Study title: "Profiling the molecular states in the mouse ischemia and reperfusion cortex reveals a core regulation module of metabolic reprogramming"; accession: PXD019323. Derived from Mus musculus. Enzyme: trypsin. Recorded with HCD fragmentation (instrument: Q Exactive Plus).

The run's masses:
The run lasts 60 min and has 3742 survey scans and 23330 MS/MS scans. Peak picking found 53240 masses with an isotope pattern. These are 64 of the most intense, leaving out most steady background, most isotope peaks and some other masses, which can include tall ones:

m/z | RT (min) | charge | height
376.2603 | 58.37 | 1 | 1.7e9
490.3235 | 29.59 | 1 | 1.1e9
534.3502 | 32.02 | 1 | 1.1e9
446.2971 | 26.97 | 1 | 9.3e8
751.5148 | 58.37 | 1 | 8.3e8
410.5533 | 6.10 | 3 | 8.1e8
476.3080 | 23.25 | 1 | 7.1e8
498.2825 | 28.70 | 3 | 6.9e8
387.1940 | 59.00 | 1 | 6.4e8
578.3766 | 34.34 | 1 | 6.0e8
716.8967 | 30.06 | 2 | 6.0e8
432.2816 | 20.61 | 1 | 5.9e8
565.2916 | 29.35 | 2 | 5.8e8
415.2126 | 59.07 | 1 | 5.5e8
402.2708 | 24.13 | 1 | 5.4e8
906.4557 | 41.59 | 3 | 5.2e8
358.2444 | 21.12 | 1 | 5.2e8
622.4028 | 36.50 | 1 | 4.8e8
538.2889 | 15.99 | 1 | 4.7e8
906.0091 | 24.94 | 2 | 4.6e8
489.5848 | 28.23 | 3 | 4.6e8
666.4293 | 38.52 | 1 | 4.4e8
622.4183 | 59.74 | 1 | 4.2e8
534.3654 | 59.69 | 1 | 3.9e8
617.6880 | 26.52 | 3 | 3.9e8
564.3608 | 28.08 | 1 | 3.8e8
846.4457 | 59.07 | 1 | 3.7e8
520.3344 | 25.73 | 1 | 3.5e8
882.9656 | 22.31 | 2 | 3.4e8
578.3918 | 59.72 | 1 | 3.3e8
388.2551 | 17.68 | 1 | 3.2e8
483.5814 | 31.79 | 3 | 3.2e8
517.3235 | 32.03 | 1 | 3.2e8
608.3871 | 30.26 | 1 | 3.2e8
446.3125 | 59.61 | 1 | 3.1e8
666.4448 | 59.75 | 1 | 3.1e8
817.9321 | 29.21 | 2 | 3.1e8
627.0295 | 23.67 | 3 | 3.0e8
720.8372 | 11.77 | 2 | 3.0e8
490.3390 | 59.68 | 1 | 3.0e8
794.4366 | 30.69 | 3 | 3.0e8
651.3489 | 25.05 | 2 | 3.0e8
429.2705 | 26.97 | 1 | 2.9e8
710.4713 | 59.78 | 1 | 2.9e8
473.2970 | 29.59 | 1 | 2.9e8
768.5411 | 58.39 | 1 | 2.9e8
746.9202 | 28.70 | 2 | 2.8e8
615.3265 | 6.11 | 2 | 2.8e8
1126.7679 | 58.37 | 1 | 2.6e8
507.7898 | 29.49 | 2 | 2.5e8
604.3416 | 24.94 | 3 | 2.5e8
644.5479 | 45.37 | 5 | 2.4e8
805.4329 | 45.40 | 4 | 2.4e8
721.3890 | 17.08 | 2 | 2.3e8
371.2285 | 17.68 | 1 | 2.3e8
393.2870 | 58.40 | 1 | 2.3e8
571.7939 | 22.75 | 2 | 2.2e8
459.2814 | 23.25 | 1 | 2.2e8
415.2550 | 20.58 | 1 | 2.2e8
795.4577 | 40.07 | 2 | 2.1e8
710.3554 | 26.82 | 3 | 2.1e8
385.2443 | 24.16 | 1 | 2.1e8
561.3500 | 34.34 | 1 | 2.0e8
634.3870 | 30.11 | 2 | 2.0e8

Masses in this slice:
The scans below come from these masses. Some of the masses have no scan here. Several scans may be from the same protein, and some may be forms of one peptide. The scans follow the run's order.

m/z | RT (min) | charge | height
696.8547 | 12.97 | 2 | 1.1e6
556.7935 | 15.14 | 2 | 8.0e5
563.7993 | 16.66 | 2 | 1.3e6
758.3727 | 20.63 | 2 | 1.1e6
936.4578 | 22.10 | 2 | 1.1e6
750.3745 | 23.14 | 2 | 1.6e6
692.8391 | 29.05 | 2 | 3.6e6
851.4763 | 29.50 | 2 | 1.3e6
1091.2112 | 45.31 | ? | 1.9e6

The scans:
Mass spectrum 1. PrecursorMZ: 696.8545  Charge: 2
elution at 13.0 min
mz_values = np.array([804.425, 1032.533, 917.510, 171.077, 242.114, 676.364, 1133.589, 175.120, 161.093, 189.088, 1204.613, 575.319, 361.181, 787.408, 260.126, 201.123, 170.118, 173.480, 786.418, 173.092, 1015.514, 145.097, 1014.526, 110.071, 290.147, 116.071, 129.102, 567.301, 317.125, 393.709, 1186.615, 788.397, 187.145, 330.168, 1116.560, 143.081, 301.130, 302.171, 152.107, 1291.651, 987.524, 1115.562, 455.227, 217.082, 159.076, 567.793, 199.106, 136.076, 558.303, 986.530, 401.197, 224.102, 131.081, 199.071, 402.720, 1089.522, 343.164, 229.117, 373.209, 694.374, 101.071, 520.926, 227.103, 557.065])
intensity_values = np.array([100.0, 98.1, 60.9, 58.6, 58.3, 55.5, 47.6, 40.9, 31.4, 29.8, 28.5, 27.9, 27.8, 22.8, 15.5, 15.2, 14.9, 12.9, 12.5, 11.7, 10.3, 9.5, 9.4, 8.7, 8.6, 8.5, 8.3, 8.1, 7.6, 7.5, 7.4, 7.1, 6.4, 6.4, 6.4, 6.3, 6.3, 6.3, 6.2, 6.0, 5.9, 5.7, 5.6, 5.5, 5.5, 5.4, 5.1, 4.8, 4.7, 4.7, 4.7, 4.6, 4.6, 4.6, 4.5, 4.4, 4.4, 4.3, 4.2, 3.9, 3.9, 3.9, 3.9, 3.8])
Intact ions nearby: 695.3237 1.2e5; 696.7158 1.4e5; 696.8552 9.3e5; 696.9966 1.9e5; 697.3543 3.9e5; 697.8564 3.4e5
Explained peaks: [(175.120, "y1 +R"), (290.147, "y2 +D"), (361.181, "y3 +A"), (575.319, "y4 +K[hydroxyisobutyryl]"), (676.364, "y5 +T"), (804.425, "y6 +Q"), (402.720, "y6++"), (917.510, "y7 +L"), (1133.589, "y9 +TD"), (567.301, "y9++"), (1204.613, "y10 +A"), (1291.651, "y11 +S"), (189.088, "b2 +TS"), (260.126, "b3 +A"), (1032.533, "b9"), (786.418, "y6-H2O"), (787.408, "y6-NH3"), (393.709, "y6-H2O++"), (1115.562, "y9-H2O"), (1116.560, "y9-NH3"), (1186.615, "y10-H2O"), (171.077, "b2-H2O"), (242.114, "b3-H2O"), (343.164, "b4-H2O"), (1014.526, "b9-H2O"), (1015.514, "b9-NH3"), (161.093, "a2"), (131.081, "internal SA-CO"), (145.097, "internal AT-CO"), (159.076, "internal SA"), (173.092, "internal AT"), (199.071, "internal TD-H2O"), (217.082, "internal TD"), (330.168, "internal TDL"), (101.071, "imm Q")]
Assignment: TSATDLQTK[hydroxyisobutyryl]ADR - very likely
Protein: 3'(2'),5'-bisphosphate nucleotidase 1 (Bpnt1, Q9Z0S1)

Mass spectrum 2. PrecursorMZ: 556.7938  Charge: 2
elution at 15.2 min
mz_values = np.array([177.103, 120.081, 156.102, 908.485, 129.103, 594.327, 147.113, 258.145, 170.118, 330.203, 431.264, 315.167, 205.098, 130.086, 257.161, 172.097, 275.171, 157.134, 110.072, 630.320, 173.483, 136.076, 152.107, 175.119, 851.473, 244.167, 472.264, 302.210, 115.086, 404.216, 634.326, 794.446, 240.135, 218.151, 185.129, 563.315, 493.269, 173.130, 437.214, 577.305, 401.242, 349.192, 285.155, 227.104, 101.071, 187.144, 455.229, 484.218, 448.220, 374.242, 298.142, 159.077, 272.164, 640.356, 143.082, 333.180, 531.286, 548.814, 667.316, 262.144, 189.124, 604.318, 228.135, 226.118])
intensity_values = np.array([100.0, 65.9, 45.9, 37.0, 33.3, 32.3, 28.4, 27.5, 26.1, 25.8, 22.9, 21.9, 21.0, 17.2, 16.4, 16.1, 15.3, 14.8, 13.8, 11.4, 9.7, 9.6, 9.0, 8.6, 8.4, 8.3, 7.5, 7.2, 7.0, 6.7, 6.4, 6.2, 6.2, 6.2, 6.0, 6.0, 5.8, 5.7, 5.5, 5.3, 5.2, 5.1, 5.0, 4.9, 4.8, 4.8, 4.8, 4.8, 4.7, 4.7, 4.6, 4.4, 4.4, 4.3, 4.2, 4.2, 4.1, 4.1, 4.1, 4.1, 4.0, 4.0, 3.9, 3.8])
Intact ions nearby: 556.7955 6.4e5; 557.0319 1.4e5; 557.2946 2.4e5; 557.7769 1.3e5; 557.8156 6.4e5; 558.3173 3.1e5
Explained peaks: [(147.113, "y1 +K"), (275.171, "y2 +Q"), (374.242, "y3 +V"), (431.264, "y4 +G"), (594.327, "y5 +Y"), (794.446, "y6 +K[Lactyl]"), (851.473, "y7 +G"), (908.485, "y8 +G"), (205.098, "b2 +GF"), (129.103, "y1-H2O"), (130.086, "y1-NH3"), (257.161, "y2-H2O"), (258.145, "y2-NH3"), (577.305, "y5-NH3"), (177.103, "a2"), (228.135, "internal VQ"), (285.155, "internal GVQ"), (315.167, "internal GGK[Lactyl]"), (448.220, "internal YGVQ"), (101.071, "imm Q"), (120.081, "imm F"), (136.076, "imm Y")]
Assignment: GFGGK[Lactyl]YGVQK - very likely
Protein: Src substrate cortactin (Cttn, Q60598)

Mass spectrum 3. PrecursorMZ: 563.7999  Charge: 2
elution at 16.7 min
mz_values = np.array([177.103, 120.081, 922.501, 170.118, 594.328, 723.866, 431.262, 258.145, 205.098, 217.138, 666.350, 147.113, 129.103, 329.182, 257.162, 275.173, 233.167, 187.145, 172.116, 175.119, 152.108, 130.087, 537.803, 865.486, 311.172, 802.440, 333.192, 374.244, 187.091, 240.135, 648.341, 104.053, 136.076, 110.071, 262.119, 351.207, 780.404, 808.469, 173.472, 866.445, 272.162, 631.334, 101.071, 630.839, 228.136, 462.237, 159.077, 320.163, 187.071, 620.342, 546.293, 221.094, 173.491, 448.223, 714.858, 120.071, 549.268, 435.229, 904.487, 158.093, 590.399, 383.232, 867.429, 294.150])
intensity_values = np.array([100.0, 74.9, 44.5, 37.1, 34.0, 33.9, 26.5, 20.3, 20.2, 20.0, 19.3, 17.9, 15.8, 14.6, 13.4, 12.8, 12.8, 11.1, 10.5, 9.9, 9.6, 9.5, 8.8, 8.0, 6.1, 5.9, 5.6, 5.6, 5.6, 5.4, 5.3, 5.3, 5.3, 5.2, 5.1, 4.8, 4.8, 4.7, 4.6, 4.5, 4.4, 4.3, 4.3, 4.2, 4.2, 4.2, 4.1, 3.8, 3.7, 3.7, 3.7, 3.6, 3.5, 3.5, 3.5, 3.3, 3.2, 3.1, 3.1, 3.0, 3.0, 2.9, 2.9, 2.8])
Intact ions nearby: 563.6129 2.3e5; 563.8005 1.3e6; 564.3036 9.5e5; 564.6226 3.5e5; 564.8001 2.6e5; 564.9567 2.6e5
Against scan 2, this peptide measures about 14.01 Da heavier. The peaks in common include scan 2's b2, y1, y2, y3, y4 and y5. Moved by the same mass: scan 2's y6 to 808.469, y7 to 865.486, y8 to 922.501.
Explained peaks: [(147.113, "y1 +K"), (275.173, "y2 +Q"), (374.244, "y3 +V"), (431.262, "y4 +G"), (594.328, "y5 +Y"), (808.469, "y6 +K[hydroxyisobutyryl]"), (865.486, "y7 +G"), (922.501, "y8 +G"), (205.098, "b2 +GF"), (262.119, "b3 +G"), (129.103, "y1-H2O"), (130.087, "y1-NH3"), (257.162, "y2-H2O"), (258.145, "y2-NH3"), (177.103, "a2"), (221.094, "internal YG"), (228.136, "internal VQ"), (272.162, "internal GK[hydroxyisobutyryl]"), (320.163, "internal YGV"), (329.182, "internal GGK[hydroxyisobutyryl]"), (435.229, "internal GK[hydroxyisobutyryl]Y"), (448.223, "internal YGVQ"), (101.071, "imm Q"), (120.081, "imm F"), (136.076, "imm Y")]
Assignment: GFGGK[hydroxyisobutyryl]YGVQK - very likely
Protein: Src substrate cortactin (Cttn, Q60598)

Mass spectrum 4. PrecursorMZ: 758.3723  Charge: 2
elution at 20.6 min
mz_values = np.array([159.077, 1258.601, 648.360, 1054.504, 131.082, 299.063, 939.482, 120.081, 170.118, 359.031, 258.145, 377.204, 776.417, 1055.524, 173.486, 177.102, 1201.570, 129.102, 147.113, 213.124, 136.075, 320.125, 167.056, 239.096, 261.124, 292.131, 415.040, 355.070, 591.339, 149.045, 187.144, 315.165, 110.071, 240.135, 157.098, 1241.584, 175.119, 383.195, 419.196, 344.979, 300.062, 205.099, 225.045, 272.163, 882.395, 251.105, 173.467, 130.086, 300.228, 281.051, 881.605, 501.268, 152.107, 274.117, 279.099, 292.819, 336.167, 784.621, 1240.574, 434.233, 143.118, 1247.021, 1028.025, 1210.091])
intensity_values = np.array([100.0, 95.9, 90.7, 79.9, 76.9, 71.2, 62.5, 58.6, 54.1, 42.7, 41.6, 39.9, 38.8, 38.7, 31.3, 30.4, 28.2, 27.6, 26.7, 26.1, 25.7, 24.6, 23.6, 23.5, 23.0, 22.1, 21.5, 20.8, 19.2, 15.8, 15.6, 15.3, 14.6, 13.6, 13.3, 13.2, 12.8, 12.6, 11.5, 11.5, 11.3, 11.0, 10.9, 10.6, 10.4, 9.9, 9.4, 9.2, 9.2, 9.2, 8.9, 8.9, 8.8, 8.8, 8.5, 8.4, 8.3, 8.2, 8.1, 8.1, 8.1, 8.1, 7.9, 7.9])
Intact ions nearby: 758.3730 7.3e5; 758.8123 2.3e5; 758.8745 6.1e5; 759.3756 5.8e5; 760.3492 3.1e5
Explained peaks: [(147.113, "y1 +K"), (377.204, "y3 +TE"), (591.339, "y4 +K[hydroxyisobutyryl]"), (648.360, "y5 +G"), (776.417, "y6 +Q"), (939.482, "y7 +Y"), (1054.504, "y8 +D"), (1201.570, "y9 +F"), (1258.601, "y10 +G"), (159.077, "b2 +SA"), (258.145, "b3 +V"), (315.165, "b4 +G"), (1240.574, "b11"), (129.102, "y1-H2O"), (130.086, "y1-NH3"), (1241.584, "y10-NH3"), (240.135, "b3-H2O"), (131.082, "a2"), (157.098, "internal VG"), (177.102, "internal GF-CO"), (205.099, "internal GF"), (251.105, "internal DY-CO"), (272.163, "internal GK[hydroxyisobutyryl]"), (279.099, "internal DY"), (292.131, "internal YQ"), (320.125, "internal GFD"), (419.196, "internal VGFD"), (501.268, "internal QGK[hydroxyisobutyryl]T"), (120.081, "imm F"), (136.075, "imm Y")]
Assignment: SAVGFDYQGK[hydroxyisobutyryl]TEK - very likely
Protein: Src substrate cortactin (Cttn, Q60598)

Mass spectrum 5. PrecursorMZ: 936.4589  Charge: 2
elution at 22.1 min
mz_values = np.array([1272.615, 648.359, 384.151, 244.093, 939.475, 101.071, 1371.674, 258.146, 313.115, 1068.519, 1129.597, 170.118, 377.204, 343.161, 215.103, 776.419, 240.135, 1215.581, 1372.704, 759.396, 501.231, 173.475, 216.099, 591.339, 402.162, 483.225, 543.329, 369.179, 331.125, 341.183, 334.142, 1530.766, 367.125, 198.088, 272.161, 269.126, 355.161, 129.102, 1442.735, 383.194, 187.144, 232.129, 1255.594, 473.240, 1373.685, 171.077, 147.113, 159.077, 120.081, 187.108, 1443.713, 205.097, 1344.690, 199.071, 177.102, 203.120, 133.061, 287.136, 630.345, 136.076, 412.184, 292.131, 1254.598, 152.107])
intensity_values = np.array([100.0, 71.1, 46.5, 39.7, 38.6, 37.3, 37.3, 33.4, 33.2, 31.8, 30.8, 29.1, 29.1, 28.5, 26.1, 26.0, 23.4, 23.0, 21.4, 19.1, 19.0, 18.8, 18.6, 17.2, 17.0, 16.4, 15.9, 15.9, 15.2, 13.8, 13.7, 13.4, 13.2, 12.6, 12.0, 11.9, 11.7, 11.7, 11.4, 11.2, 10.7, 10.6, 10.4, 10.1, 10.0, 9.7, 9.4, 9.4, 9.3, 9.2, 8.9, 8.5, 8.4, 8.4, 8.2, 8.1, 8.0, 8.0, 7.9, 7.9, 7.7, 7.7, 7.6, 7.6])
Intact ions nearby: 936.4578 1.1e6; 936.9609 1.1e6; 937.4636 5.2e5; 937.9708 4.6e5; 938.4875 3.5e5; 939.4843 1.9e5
Explained peaks: [(147.113, "y1 +K"), (377.204, "y3 +TE"), (591.339, "y4 +K[hydroxyisobutyryl]"), (648.359, "y5 +G"), (776.419, "y6 +Q"), (939.475, "y7 +Y"), (1068.519, "y8 +E"), (1215.581, "y9 +F"), (1272.615, "y10 +G"), (1371.674, "y11 +V"), (1442.735, "y12 +A"), (215.103, "b2 +VD"), (343.161, "b3 +Q"), (501.231, "b5 +SA"), (129.102, "y1-H2O"), (258.146, "y2-H2O"), (630.345, "y5-H2O"), (759.396, "y6-NH3"), (1254.598, "y10-H2O"), (1255.594, "y10-NH3"), (412.184, "b4-H2O"), (483.225, "b5-H2O"), (187.108, "a2"), (473.240, "a5"), (159.077, "internal SA"), (177.102, "internal GF-CO"), (198.088, "internal QS-H2O"), (205.097, "internal GF"), (216.099, "internal QS"), (244.093, "internal DQ"), (269.126, "internal QSA-H2O"), (272.161, "internal GK[hydroxyisobutyryl]"), (287.136, "internal QSA"), (292.131, "internal YQ"), (313.115, "internal DQS-H2O"), (331.125, "internal DQS"), (334.142, "internal GFE"), (402.162, "internal DQSA"), (101.071, "imm Q"), (120.081, "imm F"), (136.076, "imm Y")]
Assignment: VDQSAVGFEYQGK[hydroxyisobutyryl]TEK - very likely
Protein: Src substrate cortactin (Cttn, Q60598)

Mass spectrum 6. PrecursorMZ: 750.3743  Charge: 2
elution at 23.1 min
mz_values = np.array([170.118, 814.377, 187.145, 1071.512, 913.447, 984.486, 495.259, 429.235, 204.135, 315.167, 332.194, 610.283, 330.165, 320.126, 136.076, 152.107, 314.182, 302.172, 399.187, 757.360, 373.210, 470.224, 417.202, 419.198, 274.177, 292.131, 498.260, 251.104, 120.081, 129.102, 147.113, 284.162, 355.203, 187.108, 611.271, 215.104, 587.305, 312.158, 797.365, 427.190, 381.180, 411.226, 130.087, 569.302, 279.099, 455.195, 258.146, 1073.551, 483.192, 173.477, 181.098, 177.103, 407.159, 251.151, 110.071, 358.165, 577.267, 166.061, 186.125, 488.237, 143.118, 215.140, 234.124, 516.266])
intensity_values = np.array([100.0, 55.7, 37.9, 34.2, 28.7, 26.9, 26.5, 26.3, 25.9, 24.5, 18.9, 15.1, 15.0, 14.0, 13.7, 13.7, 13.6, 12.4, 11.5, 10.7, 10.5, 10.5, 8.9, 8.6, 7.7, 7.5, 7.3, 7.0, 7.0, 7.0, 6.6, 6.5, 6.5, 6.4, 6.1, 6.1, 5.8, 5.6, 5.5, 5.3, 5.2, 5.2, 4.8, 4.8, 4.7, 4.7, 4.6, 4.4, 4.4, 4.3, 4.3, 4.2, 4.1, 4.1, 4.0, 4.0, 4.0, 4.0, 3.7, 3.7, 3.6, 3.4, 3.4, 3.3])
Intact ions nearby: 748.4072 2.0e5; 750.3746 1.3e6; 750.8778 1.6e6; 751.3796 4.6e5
Explained peaks: [(147.113, "y1 +K"), (204.135, "y2 +G"), (332.194, "y3 +Q"), (495.259, "y4 +Y"), (610.283, "y5 +D"), (757.360, "y6 +F"), (814.377, "y7 +G"), (913.447, "y8 +V"), (984.486, "y9 +A"), (1071.512, "y10 +S"), (215.104, "b2 +VD"), (429.235, "b3 +K[hydroxyisobutyryl]"), (516.266, "b4 +S"), (587.305, "b5 +A"), (129.102, "y1-H2O"), (130.087, "y1-NH3"), (186.125, "y2-H2O"), (314.182, "y3-H2O"), (315.167, "y3-NH3"), (411.226, "b3-H2O"), (498.260, "b4-H2O"), (569.302, "b5-H2O"), (187.108, "a2"), (251.104, "internal DY-CO"), (258.146, "internal SAV"), (274.177, "internal K[hydroxyisobutyryl]S-CO"), (279.099, "internal DY"), (284.162, "internal K[hydroxyisobutyryl]S-H2O"), (292.131, "internal YQ"), (302.172, "internal K[hydroxyisobutyryl]S"), (320.126, "internal GFD"), (330.165, "internal DK[hydroxyisobutyryl]"), (373.210, "internal K[hydroxyisobutyryl]SA"), (399.187, "internal DK[hydroxyisobutyryl]S-H2O"), (407.159, "internal DYQ"), (417.202, "internal DK[hydroxyisobutyryl]S"), (483.192, "internal GFDY"), (488.237, "internal DK[hydroxyisobutyryl]SA"), (120.081, "imm F"), (136.076, "imm Y")]
Assignment: VDK[hydroxyisobutyryl]SAVGFDYQGK - very likely
Protein: Src substrate cortactin (Cttn, Q60598)

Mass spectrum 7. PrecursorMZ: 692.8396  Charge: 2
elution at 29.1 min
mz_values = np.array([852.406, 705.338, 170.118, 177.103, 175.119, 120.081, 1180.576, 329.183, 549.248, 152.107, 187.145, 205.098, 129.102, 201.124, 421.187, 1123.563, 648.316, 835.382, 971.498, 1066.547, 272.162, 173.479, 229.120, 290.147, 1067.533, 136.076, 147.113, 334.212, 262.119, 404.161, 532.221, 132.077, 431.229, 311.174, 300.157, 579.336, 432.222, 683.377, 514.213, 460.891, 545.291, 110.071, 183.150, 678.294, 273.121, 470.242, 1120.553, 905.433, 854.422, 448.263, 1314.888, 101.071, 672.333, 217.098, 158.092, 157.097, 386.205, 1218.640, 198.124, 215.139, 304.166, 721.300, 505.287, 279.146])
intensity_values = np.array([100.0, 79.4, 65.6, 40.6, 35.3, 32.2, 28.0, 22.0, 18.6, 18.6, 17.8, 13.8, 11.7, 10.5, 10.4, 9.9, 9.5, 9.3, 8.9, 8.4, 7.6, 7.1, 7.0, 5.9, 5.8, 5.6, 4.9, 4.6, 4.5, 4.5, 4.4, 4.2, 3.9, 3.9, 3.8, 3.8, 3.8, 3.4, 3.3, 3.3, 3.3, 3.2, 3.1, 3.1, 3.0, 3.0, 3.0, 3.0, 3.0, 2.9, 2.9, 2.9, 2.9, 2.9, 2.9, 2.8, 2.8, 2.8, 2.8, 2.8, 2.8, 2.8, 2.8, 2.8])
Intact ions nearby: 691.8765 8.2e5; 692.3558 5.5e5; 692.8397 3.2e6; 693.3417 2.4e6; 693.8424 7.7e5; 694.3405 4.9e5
Explained peaks: [(175.119, "y1 +R"), (290.147, "y2 +D"), (421.187, "y3 +M"), (549.248, "y4 +Q"), (648.316, "y5 +V"), (705.338, "y6 +G"), (852.406, "y7 +F"), (1066.547, "y8 +K[hydroxyisobutyryl]"), (1123.563, "y9 +G"), (1180.576, "y10 +G"), (205.098, "b2 +GF"), (262.119, "b3 +G"), (158.092, "y1-NH3"), (273.121, "y2-NH3"), (404.161, "y3-NH3"), (532.221, "y4-NH3"), (835.382, "y7-NH3"), (177.103, "a2"), (129.102, "internal GV-CO"), (157.097, "internal GV"), (272.162, "internal GK[hydroxyisobutyryl]"), (304.166, "internal FGV"), (329.183, "internal GGK[hydroxyisobutyryl]"), (432.222, "internal FGVQ"), (101.071, "imm Q"), (120.081, "imm F")]
Assignment: GFGGK[hydroxyisobutyryl]FGVQMDR - very likely
Protein: Src substrate cortactin (Cttn, Q60598)

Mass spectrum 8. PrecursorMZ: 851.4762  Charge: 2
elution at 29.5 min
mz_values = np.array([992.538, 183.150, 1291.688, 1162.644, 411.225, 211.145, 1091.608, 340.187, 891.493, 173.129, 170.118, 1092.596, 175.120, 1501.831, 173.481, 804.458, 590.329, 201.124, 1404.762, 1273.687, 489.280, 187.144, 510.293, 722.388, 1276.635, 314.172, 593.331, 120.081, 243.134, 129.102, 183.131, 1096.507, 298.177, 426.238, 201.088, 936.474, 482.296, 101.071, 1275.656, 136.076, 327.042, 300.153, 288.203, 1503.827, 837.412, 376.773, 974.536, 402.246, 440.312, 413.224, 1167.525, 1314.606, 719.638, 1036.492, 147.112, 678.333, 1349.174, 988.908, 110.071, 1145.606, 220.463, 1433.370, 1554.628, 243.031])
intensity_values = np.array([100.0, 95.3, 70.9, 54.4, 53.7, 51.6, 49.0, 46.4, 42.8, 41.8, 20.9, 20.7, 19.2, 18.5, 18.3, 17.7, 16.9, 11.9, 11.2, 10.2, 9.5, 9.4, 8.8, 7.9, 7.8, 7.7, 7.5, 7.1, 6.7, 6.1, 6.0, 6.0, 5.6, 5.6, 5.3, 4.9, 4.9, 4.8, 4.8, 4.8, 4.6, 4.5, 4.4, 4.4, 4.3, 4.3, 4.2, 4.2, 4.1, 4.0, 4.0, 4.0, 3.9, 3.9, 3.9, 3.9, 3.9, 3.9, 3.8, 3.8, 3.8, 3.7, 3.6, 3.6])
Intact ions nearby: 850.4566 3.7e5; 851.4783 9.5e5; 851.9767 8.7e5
Explained peaks: [(175.120, "y1 +R"), (288.203, "y2 +I"), (402.246, "y3 +N"), (489.280, "y4 +S"), (590.329, "y5 +T"), (804.458, "y6 +K[hydroxyisobutyryl]"), (891.493, "y7 +S"), (992.538, "y8 +T"), (1091.608, "y9 +V"), (1162.644, "y10 +A"), (1291.688, "y11 +E"), (1404.762, "y12 +I"), (1501.831, "y13 +P"), (201.124, "b2 +TV"), (298.177, "b3 +P"), (974.536, "y8-H2O"), (1145.606, "y10-NH3"), (1273.687, "y11-H2O"), (593.331, "b6-H2O"), (173.129, "a2"), (183.150, "internal PI-CO"), (201.088, "internal EA"), (211.145, "internal PI"), (243.134, "internal IE"), (300.153, "internal EAV"), (314.172, "internal IEA"), (340.187, "internal PIE"), (411.225, "internal PIEA"), (510.293, "internal PIEAV")]
Assignment: TVPIEAVTSK[hydroxyisobutyryl]TSNIR - very likely
Protein: Src substrate cortactin (Cttn, Q60598)

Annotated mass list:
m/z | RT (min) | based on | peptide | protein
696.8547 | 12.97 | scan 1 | TSATDLQTK[hydroxyisobutyryl]ADR | Bpnt1
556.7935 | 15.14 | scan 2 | GFGGK[Lactyl]YGVQK | Cttn
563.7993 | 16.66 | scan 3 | GFGGK[hydroxyisobutyryl]YGVQK | Cttn
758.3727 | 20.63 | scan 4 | SAVGFDYQGK[hydroxyisobutyryl]TEK | Cttn
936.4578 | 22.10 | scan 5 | VDQSAVGFEYQGK[hydroxyisobutyryl]TEK | Cttn
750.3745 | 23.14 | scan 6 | VDK[hydroxyisobutyryl]SAVGFDYQGK | Cttn
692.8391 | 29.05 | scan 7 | GFGGK[hydroxyisobutyryl]FGVQMDR | Cttn
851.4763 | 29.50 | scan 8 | TVPIEAVTSK[hydroxyisobutyryl]TSNIR | Cttn
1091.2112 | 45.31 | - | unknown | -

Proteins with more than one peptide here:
- Scans 2, 3, 4, 5, 6, 7 and 8: 6 peptides of Src substrate cortactin (Cttn, Q60598). These scans cover residues 120-147, 169-184, 305-314 and 337-351 of its 546 residues.